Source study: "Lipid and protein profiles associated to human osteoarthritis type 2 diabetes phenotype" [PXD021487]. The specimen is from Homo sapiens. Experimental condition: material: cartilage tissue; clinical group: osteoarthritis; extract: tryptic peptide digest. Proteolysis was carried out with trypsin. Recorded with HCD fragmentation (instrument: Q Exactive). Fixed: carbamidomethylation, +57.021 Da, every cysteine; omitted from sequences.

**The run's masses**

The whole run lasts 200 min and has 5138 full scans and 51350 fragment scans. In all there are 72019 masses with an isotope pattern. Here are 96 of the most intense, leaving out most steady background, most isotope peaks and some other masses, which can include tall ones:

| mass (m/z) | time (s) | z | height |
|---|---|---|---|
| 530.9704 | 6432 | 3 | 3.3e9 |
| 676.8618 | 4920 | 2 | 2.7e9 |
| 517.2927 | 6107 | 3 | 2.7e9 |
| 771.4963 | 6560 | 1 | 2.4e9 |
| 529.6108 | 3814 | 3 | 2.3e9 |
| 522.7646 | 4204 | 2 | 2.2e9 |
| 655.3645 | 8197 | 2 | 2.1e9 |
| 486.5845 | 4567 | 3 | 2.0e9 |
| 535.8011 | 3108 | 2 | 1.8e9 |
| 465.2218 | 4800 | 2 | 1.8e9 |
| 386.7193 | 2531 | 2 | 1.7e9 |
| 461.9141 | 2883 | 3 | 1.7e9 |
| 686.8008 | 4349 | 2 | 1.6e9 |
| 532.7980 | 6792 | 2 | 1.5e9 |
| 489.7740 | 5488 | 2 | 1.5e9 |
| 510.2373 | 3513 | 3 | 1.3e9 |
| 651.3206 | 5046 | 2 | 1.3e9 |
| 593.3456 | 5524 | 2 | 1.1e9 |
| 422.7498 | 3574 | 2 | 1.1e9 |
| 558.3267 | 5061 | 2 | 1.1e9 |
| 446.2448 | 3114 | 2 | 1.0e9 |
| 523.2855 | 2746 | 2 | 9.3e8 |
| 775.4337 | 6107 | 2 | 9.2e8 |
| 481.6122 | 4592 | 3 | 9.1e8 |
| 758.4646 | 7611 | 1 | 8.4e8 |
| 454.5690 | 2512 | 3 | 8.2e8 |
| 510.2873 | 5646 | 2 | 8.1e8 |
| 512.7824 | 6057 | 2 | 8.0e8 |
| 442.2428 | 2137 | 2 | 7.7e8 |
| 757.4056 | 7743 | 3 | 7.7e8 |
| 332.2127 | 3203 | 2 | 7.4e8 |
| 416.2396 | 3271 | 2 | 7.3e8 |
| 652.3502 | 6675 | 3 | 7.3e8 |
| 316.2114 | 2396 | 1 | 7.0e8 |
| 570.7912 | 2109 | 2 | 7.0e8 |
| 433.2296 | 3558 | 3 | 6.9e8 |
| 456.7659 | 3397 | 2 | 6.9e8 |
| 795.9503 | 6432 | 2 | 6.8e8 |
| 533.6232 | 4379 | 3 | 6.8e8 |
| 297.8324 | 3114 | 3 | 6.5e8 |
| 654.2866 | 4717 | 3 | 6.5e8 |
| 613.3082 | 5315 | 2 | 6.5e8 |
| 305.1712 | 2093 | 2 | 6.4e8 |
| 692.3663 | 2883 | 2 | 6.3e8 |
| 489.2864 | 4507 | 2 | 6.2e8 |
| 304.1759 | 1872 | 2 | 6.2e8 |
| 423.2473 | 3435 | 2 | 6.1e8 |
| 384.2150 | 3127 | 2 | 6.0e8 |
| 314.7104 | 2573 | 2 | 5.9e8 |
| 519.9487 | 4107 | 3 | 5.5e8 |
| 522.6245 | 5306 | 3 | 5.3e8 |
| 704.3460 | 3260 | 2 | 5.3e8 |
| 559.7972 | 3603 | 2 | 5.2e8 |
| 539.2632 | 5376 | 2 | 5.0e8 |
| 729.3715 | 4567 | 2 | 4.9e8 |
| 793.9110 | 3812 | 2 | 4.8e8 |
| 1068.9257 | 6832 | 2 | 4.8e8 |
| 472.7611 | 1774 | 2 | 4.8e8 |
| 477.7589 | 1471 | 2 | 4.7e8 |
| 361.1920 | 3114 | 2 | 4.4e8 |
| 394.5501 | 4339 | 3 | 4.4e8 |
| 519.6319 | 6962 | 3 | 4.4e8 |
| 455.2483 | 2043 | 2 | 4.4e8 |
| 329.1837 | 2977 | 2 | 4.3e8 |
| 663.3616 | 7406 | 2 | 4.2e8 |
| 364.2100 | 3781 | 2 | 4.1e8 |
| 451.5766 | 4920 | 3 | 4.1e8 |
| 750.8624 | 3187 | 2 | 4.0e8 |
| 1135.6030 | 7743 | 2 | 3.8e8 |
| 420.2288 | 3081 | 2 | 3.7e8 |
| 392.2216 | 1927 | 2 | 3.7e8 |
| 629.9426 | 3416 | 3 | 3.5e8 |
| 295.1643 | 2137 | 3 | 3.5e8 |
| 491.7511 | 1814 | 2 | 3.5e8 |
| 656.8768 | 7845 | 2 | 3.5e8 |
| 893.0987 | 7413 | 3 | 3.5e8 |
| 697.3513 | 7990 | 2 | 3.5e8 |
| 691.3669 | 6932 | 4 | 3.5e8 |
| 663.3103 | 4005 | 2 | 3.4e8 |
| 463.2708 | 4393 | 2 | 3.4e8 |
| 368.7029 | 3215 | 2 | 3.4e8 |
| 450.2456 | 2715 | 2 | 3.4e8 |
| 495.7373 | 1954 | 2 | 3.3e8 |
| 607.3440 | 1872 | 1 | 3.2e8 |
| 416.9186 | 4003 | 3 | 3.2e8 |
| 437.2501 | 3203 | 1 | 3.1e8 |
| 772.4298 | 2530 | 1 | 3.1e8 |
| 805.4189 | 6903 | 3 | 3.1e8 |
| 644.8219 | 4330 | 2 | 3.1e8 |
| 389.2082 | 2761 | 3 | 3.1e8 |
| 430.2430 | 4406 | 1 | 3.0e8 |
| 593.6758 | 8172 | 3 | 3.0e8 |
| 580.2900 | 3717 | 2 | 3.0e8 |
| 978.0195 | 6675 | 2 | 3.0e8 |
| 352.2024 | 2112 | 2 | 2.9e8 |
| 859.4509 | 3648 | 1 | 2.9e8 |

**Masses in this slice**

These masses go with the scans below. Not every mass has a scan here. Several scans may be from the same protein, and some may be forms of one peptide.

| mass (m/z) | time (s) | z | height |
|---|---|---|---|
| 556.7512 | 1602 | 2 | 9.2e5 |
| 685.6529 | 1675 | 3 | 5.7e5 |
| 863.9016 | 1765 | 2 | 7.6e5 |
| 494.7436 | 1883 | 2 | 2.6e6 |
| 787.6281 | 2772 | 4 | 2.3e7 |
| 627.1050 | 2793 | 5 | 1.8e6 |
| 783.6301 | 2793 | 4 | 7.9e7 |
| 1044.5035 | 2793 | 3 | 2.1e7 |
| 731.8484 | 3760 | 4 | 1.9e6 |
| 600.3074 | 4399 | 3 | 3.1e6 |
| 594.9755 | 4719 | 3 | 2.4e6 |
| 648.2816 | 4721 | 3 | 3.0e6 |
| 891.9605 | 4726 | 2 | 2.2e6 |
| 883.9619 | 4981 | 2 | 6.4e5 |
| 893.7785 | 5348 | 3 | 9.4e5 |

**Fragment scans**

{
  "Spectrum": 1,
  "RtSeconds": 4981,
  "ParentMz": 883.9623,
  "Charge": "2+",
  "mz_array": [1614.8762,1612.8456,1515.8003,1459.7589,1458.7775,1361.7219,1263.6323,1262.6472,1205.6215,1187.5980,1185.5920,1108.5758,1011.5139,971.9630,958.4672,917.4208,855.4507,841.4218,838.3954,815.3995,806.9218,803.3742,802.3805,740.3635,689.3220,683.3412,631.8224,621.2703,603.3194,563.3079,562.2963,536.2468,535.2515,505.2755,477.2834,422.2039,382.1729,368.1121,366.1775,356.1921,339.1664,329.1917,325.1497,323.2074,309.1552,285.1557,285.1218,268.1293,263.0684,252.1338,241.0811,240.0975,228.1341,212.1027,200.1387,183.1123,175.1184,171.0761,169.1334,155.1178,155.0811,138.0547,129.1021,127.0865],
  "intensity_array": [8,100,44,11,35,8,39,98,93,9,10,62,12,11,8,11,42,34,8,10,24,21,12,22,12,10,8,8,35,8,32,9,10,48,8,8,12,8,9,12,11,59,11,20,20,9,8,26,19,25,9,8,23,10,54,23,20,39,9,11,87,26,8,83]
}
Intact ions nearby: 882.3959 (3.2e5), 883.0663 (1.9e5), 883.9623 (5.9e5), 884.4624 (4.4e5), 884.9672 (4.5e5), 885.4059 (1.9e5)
Explained peaks: 175.1184 (y1 +R) | 329.1917 (y3 +PG) | 683.3412 (y7) | 740.3635 (y8 +G) | 841.4218 (y9 +T) | 1011.5139 (y11 +GL) | 1108.5758 (y12 +P) | 1205.6215 (y13 +P) | 603.3194 (y13(2+)) | 1262.6472 (y14 +G) | 631.8224 (y14(2+)) | 1361.7219 (y15 +V) | 1458.7775 (y16 +P) | 1515.8003 (y17 +G) | 1612.8456 (y18 +P) | 806.9218 (y18(2+)) | 855.4507 (y19(2+) +P) | 155.0811 (b2 +GP) | 252.1338 (b3 +P) | 309.1552 (b4 +G) | 505.2755 (b6 +PV) | 562.2963 (b7 +G) | 1187.5980 (y13-H2O) | 127.0865 (a2) | 477.2834 (a6)
Top candidate: GPPGPVGPPGLTGPAGEPGR
Estimated probability: 0.99
Source protein: Collagen alpha-1(II) chain (COL2A1, P02458)

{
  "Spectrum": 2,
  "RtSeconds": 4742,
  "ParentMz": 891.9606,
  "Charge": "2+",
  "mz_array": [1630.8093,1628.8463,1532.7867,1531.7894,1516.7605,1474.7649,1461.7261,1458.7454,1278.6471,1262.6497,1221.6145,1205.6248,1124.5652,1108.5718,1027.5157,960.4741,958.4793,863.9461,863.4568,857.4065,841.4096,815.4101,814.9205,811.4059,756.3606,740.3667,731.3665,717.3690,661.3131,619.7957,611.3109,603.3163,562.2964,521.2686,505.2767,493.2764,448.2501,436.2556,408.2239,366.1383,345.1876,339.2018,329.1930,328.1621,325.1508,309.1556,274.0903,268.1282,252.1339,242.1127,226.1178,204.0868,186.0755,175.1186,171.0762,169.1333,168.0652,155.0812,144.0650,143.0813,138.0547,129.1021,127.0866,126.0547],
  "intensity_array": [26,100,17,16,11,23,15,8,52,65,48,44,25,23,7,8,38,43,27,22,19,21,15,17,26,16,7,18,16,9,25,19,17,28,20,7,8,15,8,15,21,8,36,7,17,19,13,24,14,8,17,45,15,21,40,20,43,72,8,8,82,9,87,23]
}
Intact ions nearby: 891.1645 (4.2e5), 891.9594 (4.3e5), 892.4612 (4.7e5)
Relative to scan 1, this peptide measures about 16.00 Da heavier. The peaks in common include scan 1's b2, b3, b4, b6, b7 and y1. Moved by the same mass: scan 1's y3 to 345.1876, y8 to 756.3606, y9 to 857.4065, y11 to 1027.5157, y12 to 1124.5652.
Explained peaks: 175.1186 (y1 +R) | 345.1876 (y3 +P[+15.9949]G) | 756.3606 (y8) | 857.4065 (y9 +T) | 1027.5157 (y11 +GL) | 1124.5652 (y12 +P) | 1221.6145 (y13 +P) | 611.3109 (y13(2+)) | 1278.6471 (y14 +G) | 1474.7649 (y16 +PV) | 1531.7894 (y17 +G) | 1628.8463 (y18 +P) | 814.9205 (y18(2+)) | 863.4568 (y19(2+) +P) | 155.0812 (b2 +GP) | 252.1339 (b3 +P) | 309.1556 (b4 +G) | 505.2767 (b6 +PV) | 562.2964 (b7 +G) | 328.1621 (y3-NH3) | 127.0866 (a2) | 143.0813 (internal P[+15.9949]G-CO) | 171.0762 (internal P[+15.9949]G) | 226.1178 (internal GPA) | 408.2239 (internal PGPVG) | 1532.7867 (y17 13C)
Top candidate: GPPGPVGPPGLTGPAGEP[+15.9949]GR
Estimated probability: 0.60
Source protein: Collagen alpha-1(II) chain (COL2A1, P02458), if the peptide is right

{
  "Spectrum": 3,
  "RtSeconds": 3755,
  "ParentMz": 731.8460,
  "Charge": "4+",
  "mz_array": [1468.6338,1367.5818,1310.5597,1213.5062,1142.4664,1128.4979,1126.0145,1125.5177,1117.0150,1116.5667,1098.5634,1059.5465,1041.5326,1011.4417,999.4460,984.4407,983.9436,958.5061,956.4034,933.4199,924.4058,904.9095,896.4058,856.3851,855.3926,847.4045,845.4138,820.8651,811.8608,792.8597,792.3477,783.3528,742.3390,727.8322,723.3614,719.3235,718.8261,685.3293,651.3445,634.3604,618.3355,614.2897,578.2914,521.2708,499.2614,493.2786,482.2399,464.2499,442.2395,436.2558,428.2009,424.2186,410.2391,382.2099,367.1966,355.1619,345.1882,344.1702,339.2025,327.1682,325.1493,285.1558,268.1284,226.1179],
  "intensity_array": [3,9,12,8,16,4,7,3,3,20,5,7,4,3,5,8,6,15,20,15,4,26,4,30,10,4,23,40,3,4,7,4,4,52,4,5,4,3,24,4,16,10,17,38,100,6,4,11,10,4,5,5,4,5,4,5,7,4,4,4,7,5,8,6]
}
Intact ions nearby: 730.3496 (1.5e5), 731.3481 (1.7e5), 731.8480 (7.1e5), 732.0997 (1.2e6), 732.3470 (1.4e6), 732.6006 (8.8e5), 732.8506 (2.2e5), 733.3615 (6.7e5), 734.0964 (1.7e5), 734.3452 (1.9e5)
Explained peaks: 345.1882 (y3 +P[+15.9949]GR) | 442.2395 (y4 +P) | 499.2614 (y5 +G) | 614.2897 (y6 +D) | 685.3293 (y7 +A) | 742.3390 (y8 +G) | 855.3926 (y9 +P[+15.9949]) | 428.2009 (y9(2+)) | 999.4460 (y11 +GS) | 1128.4979 (y12 +E) | 727.8322 (y15(2+) +P[+15.9949]GR) | 792.3477 (y16(2+) +E) | 820.8651 (y17(2+) +G) | 856.3851 (y18(2+) +A) | 904.9095 (y19(2+) +P) | 933.4199 (y20(2+) +G) | 983.9436 (y21(2+) +T) | 1125.5177 (y24(2+) +P[+15.9949]GL) | 268.1284 (b3 +GPP[+15.9949]) | 325.1493 (b4 +G) | 521.2708 (b6 +PV) | 578.2914 (b7 +G) | 845.4138 (b10 +PP[+15.9949]G) | 958.5061 (b11 +L) | 1059.5465 (b12 +T) | 1116.5667 (b13 +G) | 482.2399 (y5-NH3) | 718.8261 (y15-H2O(2+)) | 719.3235 (y15-NH3(2+)) | 783.3528 (y16-H2O(2+)) | 811.8608 (y17-H2O(2+)) | 1117.0150 (y24-NH3(2+)) | 1041.5326 (b12-H2O) | 1098.5634 (b13-H2O) | 493.2786 (a6) | 226.1179 (internal GPA) | 327.1682 (internal TGPA) | 355.1619 (internal PAGE) | 367.1966 (internal P[+15.9949]GPV) | 424.2186 (internal P[+15.9949]GPVG) | 464.2499 (internal PP[+15.9949]GPV) | 984.4407 (y21(2+) 13C) | 1126.0145 (y24(2+) 13C)
Top candidate: GPP[+15.9949]GPVGPP[+15.9949]GLTGPAGEP[+15.9949]GREGSP[+15.9949]GADGPP[+15.9949]GR
Estimated probability: 0.70
Source protein: Collagen alpha-1(II) chain (COL2A1, P02458), if the peptide is right

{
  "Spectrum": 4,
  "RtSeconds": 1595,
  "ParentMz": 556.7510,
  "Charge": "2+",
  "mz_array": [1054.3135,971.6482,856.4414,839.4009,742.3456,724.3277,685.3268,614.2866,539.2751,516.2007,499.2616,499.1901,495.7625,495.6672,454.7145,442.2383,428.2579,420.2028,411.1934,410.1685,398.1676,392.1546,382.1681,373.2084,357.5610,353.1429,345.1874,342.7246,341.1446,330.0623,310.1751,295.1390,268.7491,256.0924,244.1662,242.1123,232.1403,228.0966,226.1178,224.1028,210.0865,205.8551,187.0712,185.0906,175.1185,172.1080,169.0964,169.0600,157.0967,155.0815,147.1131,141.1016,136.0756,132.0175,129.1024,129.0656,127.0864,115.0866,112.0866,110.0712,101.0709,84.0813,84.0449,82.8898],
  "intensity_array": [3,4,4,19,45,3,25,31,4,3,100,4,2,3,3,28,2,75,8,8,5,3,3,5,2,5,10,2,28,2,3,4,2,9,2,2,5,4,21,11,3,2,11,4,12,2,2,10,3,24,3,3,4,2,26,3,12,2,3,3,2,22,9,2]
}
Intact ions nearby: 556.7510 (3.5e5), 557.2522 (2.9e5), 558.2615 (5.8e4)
Explained peaks: 175.1185 (y1 +R) | 232.1403 (y2 +G) | 345.1874 (y3 +P[+15.9949]) | 442.2383 (y4 +P) | 499.2616 (y5 +G) | 614.2866 (y6 +D) | 685.3268 (y7 +A) | 742.3456 (y8 +G) | 839.4009 (y9 +P) | 420.2028 (y9(2+)) | 187.0712 (b2 +EG) | 411.1934 (y9-H2O(2+)) | 454.7145 (y10-H2O(2+)) | 169.0600 (b2-H2O) | 256.0924 (b3-H2O) | 353.1429 (b4-H2O) | 410.1685 (b5-H2O) | 101.0709 (internal GA-CO) | 127.0864 (internal PG-CO) | 129.0656 (internal GA) | 155.0815 (internal PG) | 157.0967 (internal SP-CO) | 185.0906 (internal SP) | 224.1028 (internal GSP-H2O) | 226.1178 (internal PGA) | 242.1123 (internal GSP) | 341.1446 (internal PGAD) | 398.1676 (internal PGADG) | 84.0449 (immonium E-H2O) | 112.0866 (immonium R-NH3)
Top candidate: EGSPGADGPP[+15.9949]GR
Estimated probability: 0.75
Source protein: Collagen alpha-1(II) chain (COL2A1, P02458), if the peptide is right

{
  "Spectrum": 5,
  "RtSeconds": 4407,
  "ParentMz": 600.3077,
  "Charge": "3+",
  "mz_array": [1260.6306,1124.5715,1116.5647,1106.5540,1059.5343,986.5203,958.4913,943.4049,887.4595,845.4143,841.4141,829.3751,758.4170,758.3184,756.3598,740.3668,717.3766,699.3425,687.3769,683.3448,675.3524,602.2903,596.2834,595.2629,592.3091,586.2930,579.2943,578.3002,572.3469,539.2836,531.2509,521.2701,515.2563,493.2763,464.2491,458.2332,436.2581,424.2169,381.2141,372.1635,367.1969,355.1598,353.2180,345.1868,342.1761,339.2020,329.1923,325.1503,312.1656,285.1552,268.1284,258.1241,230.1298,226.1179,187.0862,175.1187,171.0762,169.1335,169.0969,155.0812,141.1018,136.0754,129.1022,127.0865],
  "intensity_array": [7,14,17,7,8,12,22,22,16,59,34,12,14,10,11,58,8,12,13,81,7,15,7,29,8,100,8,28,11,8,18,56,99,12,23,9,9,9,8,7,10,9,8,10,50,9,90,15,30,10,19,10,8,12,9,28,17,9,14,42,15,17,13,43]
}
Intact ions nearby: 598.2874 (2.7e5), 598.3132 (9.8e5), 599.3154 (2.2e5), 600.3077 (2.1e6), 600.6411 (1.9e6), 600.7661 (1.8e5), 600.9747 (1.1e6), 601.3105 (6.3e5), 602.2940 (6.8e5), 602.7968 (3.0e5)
Compared with scan 1, this peptide measures about 31.99 Da heavier. The peaks in common include that scan's b2, y1, y3, y7, y8 and y9.
Explained peaks: 175.1187 (y1 +R) | 329.1923 (y3 +PG) | 458.2332 (y4 +E) | 515.2563 (y5 +G) | 586.2930 (y6 +A) | 683.3448 (y7 +P) | 342.1761 (y7(2+)) | 740.3668 (y8 +G) | 841.4141 (y9 +T) | 1124.5715 (y12 +P[+15.9949]GL) | 155.0812 (b2 +GP) | 268.1284 (b3 +P[+15.9949]) | 325.1503 (b4 +G) | 521.2701 (b6 +PV) | 845.4143 (b10) | 958.4913 (b11 +L) | 1116.5647 (b13 +TG) | 312.1656 (y3-NH3) | 1106.5540 (y12-H2O) | 1260.6306 (y14-H2O) | 127.0865 (a2) | 493.2763 (a6) | 141.1018 (internal PA-CO) | 169.0969 (internal PA) | 171.0762 (internal P[+15.9949]G) | 226.1179 (internal GPA) | 355.1598 (internal PAGE) | 367.1969 (internal P[+15.9949]GPV) | 381.2141 (internal PP[+15.9949]GL) | 424.2169 (internal P[+15.9949]GPVG) | 464.2491 (internal PP[+15.9949]GPV) | 539.2836 (internal PP[+15.9949]GLTG)
Top candidate: GPP[+15.9949]GPVGPP[+15.9949]GLTGPAGEPGR
Estimated probability: 0.65
Runners-up: GP[+15.9949]PGPVGPP[+15.9949]GLTGPAGEPGR, 0.05
The fragments leave the site open.
Source protein: Collagen alpha-1(II) chain (COL2A1, P02458), if the peptide is right

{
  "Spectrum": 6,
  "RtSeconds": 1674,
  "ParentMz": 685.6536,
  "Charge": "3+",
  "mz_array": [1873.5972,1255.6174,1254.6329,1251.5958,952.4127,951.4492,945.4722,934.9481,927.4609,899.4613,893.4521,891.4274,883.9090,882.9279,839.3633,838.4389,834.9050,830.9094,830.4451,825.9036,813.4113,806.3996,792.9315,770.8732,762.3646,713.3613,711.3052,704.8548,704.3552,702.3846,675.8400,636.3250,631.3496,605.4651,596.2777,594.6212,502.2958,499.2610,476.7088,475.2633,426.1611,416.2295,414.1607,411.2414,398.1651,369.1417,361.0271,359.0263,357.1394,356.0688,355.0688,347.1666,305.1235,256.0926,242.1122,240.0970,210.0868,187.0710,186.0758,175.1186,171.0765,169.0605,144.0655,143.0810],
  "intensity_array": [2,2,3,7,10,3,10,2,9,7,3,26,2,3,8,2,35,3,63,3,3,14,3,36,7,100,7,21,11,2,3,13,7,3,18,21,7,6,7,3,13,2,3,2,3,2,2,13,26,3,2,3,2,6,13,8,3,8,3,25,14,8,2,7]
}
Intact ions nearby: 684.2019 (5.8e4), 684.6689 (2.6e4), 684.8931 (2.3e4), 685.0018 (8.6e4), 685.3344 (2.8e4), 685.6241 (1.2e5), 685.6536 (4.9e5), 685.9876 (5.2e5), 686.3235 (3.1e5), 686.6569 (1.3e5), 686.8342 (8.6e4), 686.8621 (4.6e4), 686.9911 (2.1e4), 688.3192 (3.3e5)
Explained peaks: 175.1186 (y1 +R) | 347.1666 (y3 +GD) | 475.2633 (y4 +K) | 631.3496 (y6 +GV) | 702.3846 (y7 +A) | 830.4451 (y9 +GA) | 945.4722 (y10 +D) | 636.3250 (y13(2+) +P[+15.9949]GR) | 713.3613 (y15(2+) +GP) | 770.8732 (y16(2+) +D) | 806.3996 (y17(2+) +A) | 834.9050 (y18(2+) +G) | 891.4274 (y19(2+) +P[+15.9949]) | 594.6212 (y19(3+)) | 934.9481 (y20(2+) +S) | 187.0710 (b2 +EG) | 927.4609 (y10-H2O) | 675.8400 (y14-H2O(2+)) | 704.3552 (y15-H2O(2+)) | 704.8548 (y15-NH3(2+)) | 762.3646 (y16-NH3(2+)) | 825.9036 (y18-H2O(2+)) | 169.0605 (b2-H2O) | 256.0926 (b3-H2O) | 369.1417 (b4-H2O) | 426.1611 (b5-H2O) | 143.0810 (internal AA) | 171.0765 (internal P[+15.9949]G) | 242.1122 (internal P[+15.9949]GA) | 357.1394 (internal P[+15.9949]GAD) | 414.1607 (internal P[+15.9949]GADG) | 596.2777 (internal PP[+15.9949]GRDG)
Top candidate: EGSP[+15.9949]GADGPP[+15.9949]GRDGAAGVKGDR
Estimated probability: 0.75
Source protein: Collagen alpha-1(II) chain (COL2A1, P02458), if the peptide is right

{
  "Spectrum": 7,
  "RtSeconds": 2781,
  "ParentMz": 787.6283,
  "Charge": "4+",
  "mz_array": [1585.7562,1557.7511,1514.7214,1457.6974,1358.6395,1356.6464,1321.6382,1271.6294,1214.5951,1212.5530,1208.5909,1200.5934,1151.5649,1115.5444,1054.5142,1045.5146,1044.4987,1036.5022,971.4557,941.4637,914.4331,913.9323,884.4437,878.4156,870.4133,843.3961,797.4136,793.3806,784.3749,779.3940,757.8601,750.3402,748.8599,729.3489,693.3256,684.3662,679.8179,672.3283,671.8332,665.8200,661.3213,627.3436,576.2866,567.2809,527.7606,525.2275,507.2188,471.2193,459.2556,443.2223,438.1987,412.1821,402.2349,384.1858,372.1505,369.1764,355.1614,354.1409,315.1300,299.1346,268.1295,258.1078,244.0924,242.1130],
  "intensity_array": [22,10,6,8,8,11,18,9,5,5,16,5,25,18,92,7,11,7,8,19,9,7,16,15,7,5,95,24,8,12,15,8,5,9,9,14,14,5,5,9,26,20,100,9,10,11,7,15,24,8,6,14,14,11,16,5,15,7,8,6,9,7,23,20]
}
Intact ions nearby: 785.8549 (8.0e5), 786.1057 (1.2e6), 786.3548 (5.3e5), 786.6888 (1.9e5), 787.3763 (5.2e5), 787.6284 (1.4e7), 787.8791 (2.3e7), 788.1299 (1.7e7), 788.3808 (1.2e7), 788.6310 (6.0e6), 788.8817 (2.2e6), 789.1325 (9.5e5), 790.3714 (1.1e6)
Explained peaks: none made
Top candidate: not identified

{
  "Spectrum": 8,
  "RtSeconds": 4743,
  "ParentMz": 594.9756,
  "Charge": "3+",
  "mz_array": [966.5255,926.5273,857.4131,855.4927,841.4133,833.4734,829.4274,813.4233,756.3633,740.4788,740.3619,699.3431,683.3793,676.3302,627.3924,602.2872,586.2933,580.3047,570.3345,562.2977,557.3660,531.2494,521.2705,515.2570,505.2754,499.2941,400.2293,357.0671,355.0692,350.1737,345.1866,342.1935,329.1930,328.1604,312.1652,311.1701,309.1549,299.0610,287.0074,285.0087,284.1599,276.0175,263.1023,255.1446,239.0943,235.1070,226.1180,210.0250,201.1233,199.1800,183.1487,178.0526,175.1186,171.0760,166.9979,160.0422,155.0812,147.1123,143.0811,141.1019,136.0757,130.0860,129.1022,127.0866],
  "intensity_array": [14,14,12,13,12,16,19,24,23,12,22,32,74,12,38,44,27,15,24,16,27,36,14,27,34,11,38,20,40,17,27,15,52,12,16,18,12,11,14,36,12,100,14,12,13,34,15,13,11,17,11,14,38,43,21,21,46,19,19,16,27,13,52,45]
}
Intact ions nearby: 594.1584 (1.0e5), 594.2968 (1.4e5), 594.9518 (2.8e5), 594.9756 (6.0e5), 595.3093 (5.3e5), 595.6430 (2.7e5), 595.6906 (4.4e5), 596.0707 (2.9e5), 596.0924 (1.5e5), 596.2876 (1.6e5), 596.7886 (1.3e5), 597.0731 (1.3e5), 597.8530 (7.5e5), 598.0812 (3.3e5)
Relative to scan 1, the neutral mass is about 15.99 Da heavier. Recurring here: that scan's b2, b4, b6, b7 and y1. Shifted by that mass: that scan's y3 to 345.1866, y7 to 699.3431, y8 to 756.3633, y9 to 857.4131.
Explained peaks: 175.1186 (y1 +R) | 345.1866 (y3 +P[+15.9949]G) | 531.2494 (y5 +GE) | 602.2872 (y6 +A) | 699.3431 (y7 +P) | 350.1737 (y7(2+)) | 756.3633 (y8 +G) | 857.4131 (y9 +T) | 155.0812 (b2 +GP) | 309.1549 (b4 +PG) | 505.2754 (b6 +PV) | 562.2977 (b7 +G) | 813.4233 (b10 +PPG) | 328.1604 (y3-NH3) | 127.0866 (a2) | 226.1180 (internal GPA) | 311.1701 (internal GPVG)
Top candidate: GPPGPVGPPGLTGPAGEP[+15.9949]GR
Estimated probability: 0.70
Runners-up: GPPGPVGPPGLTGP[+15.9949]AGEPGR, 0.05
The fragments leave the site open.
Source protein: Collagen alpha-1(II) chain (COL2A1, P02458), if the peptide is right

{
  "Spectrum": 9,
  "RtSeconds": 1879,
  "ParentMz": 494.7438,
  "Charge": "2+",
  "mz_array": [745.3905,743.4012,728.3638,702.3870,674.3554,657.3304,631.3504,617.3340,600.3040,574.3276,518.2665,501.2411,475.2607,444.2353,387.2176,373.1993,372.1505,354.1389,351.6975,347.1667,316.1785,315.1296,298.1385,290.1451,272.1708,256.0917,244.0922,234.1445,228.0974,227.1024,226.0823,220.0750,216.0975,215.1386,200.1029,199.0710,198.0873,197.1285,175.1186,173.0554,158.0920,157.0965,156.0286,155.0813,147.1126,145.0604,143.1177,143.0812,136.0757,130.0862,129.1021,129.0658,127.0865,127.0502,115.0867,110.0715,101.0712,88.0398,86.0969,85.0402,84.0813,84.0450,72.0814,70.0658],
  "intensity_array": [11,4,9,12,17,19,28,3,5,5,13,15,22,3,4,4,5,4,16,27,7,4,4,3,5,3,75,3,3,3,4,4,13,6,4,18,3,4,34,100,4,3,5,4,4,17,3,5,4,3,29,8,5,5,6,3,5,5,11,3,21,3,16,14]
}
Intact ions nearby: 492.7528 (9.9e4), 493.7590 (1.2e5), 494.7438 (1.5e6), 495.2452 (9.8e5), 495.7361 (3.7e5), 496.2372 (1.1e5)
Explained peaks: 175.1186 (y1 +R) | 290.1451 (y2 +D) | 347.1667 (y3 +G) | 518.2665 (y4 +K[+43.0058]) | 617.3340 (y5 +V) | 674.3554 (y6 +G) | 745.3905 (y7 +A) | 373.1993 (y7(2+)) | 173.0554 (b2 +DG) | 244.0922 (b3 +A) | 315.1296 (b4 +A) | 372.1505 (b5 +G) | 158.0920 (y1-NH3) | 501.2411 (y4-NH3) | 600.3040 (y5-NH3) | 657.3304 (y6-NH3) | 728.3638 (y7-NH3) | 226.0823 (b3-H2O) | 354.1389 (b5-H2O) | 88.0398 (a1) | 145.0604 (a2) | 216.0975 (a3) | 101.0712 (internal GA-CO) | 115.0867 (internal AA-CO) | 129.0658 (internal GA) | 129.1021 (internal GV-CO) | 143.0812 (internal AA) | 157.0965 (internal GV) | 200.1029 (internal GAA) | 72.0814 (immonium V)
Top candidate: DGAAGVK[+43.0058]GDR
Estimated probability: 0.90
Source protein: Collagen alpha-1(II) chain (COL2A1, P02458)

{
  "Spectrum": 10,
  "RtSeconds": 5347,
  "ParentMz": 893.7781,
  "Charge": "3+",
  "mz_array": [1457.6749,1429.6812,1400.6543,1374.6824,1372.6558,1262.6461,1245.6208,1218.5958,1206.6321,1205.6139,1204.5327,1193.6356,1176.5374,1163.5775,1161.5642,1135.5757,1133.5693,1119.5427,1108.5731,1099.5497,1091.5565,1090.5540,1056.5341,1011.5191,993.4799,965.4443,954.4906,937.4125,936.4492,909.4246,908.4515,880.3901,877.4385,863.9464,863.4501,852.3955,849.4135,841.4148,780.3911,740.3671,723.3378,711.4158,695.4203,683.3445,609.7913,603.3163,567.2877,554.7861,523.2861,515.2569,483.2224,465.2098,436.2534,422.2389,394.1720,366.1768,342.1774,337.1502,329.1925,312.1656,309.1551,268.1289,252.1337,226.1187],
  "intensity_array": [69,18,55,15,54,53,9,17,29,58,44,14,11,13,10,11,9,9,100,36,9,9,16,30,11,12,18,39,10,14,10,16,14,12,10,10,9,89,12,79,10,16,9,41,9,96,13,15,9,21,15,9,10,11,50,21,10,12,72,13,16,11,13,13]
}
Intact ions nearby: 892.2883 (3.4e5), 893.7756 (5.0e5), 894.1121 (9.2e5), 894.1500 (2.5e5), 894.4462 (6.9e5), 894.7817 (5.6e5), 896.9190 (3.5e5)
Explained peaks: 329.1925 (y3 +PGR) | 515.2569 (y5 +GE) | 683.3445 (y7 +PA) | 342.1774 (y7(2+)) | 740.3671 (y8 +G) | 841.4148 (y9 +T) | 954.4906 (y10 +L) | 1011.5191 (y11 +G) | 1108.5731 (y12 +P) | 554.7861 (y12(2+)) | 1205.6139 (y13 +P) | 603.3163 (y13(2+)) | 1262.6461 (y14 +G) | 863.4501 (y19(2+)) | 1099.5497 (y24(2+)) | 1163.5775 (y26(2+) +GA) | 312.1656 (y3-NH3) | 723.3378 (y8-NH3) | 1090.5540 (y12-H2O) | 1245.6208 (y14-NH3) | 337.1502 (b4-NH3) | 394.1720 (b5-NH3) | 465.2098 (b6-NH3) | 880.3901 (b10-NH3) | 937.4125 (b11-NH3) | 1204.5327 (b14-NH3) | 1400.6543 (b16-NH3) | 1457.6749 (b17-NH3) | 226.1187 (internal GAP) | 252.1337 (internal GPP) | 268.1289 (internal GPP[+15.9949]) | 309.1551 (internal GPPG) | 523.2861 (internal PPGLTG) | 863.9464 (y19(2+) 13C) | 1091.5565 (y12-H2O 13C)
Top candidate: QGAPGASGDRGPP[+15.9949]GPVGPPGLTGPAGEPGR
Estimated probability: 0.35
Source protein: Collagen alpha-1(II) chain (COL2A1, P02458), if the peptide is right

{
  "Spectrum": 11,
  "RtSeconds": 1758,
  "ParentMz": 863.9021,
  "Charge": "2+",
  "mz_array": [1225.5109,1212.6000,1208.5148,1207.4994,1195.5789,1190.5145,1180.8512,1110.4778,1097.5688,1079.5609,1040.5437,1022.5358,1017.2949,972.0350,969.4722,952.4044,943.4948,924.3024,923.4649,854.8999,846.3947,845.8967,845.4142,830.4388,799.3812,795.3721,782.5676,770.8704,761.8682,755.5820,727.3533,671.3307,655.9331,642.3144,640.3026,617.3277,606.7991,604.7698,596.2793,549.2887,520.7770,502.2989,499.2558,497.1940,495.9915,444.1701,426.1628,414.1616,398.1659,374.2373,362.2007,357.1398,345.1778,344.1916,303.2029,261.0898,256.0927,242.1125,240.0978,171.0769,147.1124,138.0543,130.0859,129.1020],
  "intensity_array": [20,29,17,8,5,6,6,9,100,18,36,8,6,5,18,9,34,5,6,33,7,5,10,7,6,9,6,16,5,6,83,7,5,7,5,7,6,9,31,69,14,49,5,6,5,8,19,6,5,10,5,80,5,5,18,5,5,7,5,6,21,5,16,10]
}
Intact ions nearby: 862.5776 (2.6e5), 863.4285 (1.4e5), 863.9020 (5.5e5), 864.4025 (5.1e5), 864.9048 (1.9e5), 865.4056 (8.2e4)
Explained peaks: 147.1124 (y1 +K) | 303.2029 (y3 +GV) | 374.2373 (y4 +A) | 502.2989 (y6 +GA) | 617.3277 (y7 +D) | 830.4388 (y9 +GR) | 943.4948 (y10 +P[+15.9949]) | 1040.5437 (y11 +P) | 520.7770 (y11(2+)) | 1097.5688 (y12 +G) | 549.2887 (y12(2+)) | 1212.6000 (y13 +D) | 606.7991 (y13(2+)) | 642.3144 (y14(2+) +A) | 727.3533 (y16(2+) +P[+15.9949]G) | 770.8704 (y17(2+) +S) | 799.3812 (y18(2+) +G) | 444.1701 (b5) | 1110.4778 (b12) | 1225.5109 (b13 +D) | 129.1020 (y1-H2O) | 130.0859 (y1-NH3) | 1022.5358 (y11-H2O) | 1079.5609 (y12-H2O) | 1195.5789 (y13-NH3) | 761.8682 (y17-H2O(2+)) | 256.0927 (b3-H2O) | 426.1628 (b5-H2O) | 497.1940 (b6-H2O) | 1207.4994 (b13-H2O) | 854.8999 (p-H2O(2+)) | 171.0769 (internal P[+15.9949]G) | 242.1125 (internal P[+15.9949]GA) | 357.1398 (internal P[+15.9949]GAD) | 414.1616 (internal P[+15.9949]GADG) | 596.2793 (internal PP[+15.9949]GRDG)
Top candidate: EGSP[+15.9949]GADGPP[+15.9949]GRDGAAGVK
Estimated probability: 0.75
Source protein: Collagen alpha-1(II) chain (COL2A1, P02458), if the peptide is right

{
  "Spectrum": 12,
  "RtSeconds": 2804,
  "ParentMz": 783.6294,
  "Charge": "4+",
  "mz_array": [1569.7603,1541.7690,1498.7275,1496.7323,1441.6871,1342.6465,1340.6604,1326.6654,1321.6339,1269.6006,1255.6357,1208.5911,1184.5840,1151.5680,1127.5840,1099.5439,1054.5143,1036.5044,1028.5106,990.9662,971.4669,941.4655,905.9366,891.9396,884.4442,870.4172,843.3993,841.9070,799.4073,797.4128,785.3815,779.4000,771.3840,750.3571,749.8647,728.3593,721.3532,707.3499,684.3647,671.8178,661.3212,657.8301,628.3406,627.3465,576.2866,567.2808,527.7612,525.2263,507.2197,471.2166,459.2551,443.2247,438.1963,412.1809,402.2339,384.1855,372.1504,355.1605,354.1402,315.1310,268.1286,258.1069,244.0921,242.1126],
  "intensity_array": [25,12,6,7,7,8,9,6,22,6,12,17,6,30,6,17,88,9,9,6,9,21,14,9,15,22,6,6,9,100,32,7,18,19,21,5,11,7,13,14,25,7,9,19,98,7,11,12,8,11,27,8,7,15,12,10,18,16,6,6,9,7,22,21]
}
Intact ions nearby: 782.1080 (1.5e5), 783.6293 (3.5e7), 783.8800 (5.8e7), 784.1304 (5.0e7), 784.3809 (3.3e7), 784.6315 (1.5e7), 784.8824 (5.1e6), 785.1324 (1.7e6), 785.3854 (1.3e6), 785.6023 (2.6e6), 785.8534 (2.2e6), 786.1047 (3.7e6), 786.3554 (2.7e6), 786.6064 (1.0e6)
Against scan 9, the neutral mass is about 2143.02 Da heavier. Shared peaks include that scan's b3, b4 and b5.
Explained peaks: 402.2339 (y4) | 459.2551 (y5 +G) | 627.3465 (y7 +PA) | 684.3647 (y8 +G) | 797.4128 (y9 +P[+15.9949]) | 884.4442 (y10 +S) | 941.4655 (y11 +G) | 1054.5143 (y12 +P[+15.9949]) | 527.7612 (y12(2+)) | 1151.5680 (y13 +P) | 576.2866 (y13(2+)) | 1208.5911 (y14 +G) | 1321.6339 (y15 +P[+15.9949]) | 661.3212 (y15(2+)) | 244.0921 (b3 +DGA) | 315.1310 (b4 +A) | 372.1504 (b5 +G) | 471.2166 (b6 +V) | 671.8178 (b15(2+)) | 1441.6871 (b16 +V) | 721.3532 (b16(2+)) | 1498.7275 (b17 +G) | 749.8647 (b17(2+)) | 1569.7603 (b18 +A) | 785.3815 (b18(2+)) | 841.9070 (b19(2+) +P[+15.9949]) | 870.4172 (b20(2+) +G) | 905.9366 (b21(2+) +A) | 990.9662 (b23(2+) +P[+15.9949]G) | 779.4000 (y9-H2O) | 1036.5044 (y12-H2O) | 567.2808 (y13-H2O(2+)) | 354.1402 (b5-H2O) | 443.2247 (a6) | 1541.7690 (a18) | 242.1126 (internal GAP[+15.9949]) | 258.1069 (internal P[+15.9949]GS) | 268.1286 (internal P[+15.9949]GP) | 355.1605 (internal P[+15.9949]GAP[+15.9949]) | 412.1809 (internal P[+15.9949]GAP[+15.9949]G) | 438.1963 (internal P[+15.9949]GPP[+15.9949]G) | 525.2263 (internal P[+15.9949]GPP[+15.9949]GS)
Top candidate: DGAAGVKGDRGETGAVGAP[+15.9949]GAP[+15.9949]GPP[+15.9949]GSP[+15.9949]GPAGPTGK
Estimated probability: 0.90
Source protein: Collagen alpha-1(II) chain (COL2A1, P02458)

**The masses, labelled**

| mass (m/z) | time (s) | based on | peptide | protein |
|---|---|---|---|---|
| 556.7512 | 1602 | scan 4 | EGSPGADGPP[+15.9949]GR (uncertain) | COL2A1, if the peptide is right |
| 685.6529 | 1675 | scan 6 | EGSP[+15.9949]GADGPP[+15.9949]GRDGAAGVKGDR (uncertain) | COL2A1, if the peptide is right |
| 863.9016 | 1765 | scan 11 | EGSP[+15.9949]GADGPP[+15.9949]GRDGAAGVK (uncertain) | COL2A1, if the peptide is right |
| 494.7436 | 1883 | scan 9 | DGAAGVK[+43.0058]GDR | COL2A1 |
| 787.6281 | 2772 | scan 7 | no label | - |
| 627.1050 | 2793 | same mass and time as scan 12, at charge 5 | DGAAGVKGDRGETGAVGAP[+15.9949]GAP[+15.9949]GPP[+15.9949]GSP[+15.9949]GPAGPTGK | COL2A1 |
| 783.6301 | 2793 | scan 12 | DGAAGVKGDRGETGAVGAP[+15.9949]GAP[+15.9949]GPP[+15.9949]GSP[+15.9949]GPAGPTGK | COL2A1 |
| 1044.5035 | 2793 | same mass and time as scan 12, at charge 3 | DGAAGVKGDRGETGAVGAP[+15.9949]GAP[+15.9949]GPP[+15.9949]GSP[+15.9949]GPAGPTGK | COL2A1 |
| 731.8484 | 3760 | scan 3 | GPP[+15.9949]GPVGPP[+15.9949]GLTGPAGEP[+15.9949]GREGSP[+15.9949]GADGPP[+15.9949]GR (uncertain) | COL2A1, if the peptide is right |
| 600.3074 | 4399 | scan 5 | GPP[+15.9949]GPVGPP[+15.9949]GLTGPAGEPGR (uncertain) | COL2A1, if the peptide is right |
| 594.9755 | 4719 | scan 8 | GPPGPVGPPGLTGPAGEP[+15.9949]GR (uncertain) | COL2A1, if the peptide is right |
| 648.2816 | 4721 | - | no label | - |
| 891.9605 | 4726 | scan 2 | GPPGPVGPPGLTGPAGEP[+15.9949]GR (uncertain) | COL2A1, if the peptide is right |
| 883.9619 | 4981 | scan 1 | GPPGPVGPPGLTGPAGEPGR | COL2A1 |
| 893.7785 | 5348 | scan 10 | QGAPGASGDRGPP[+15.9949]GPVGPPGLTGPAGEPGR (only a guess) | COL2A1, if the peptide is right |

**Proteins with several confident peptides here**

- Scans 1, 9 and 12: 3 peptides of Collagen alpha-1(II) chain (COL2A1, P02458). These scans cover residues 1017-1036 and 1049-1084 of its 1487 residues. Scans 2, 3, 4, 5, 6, 8, 10 and 11 may belong here too.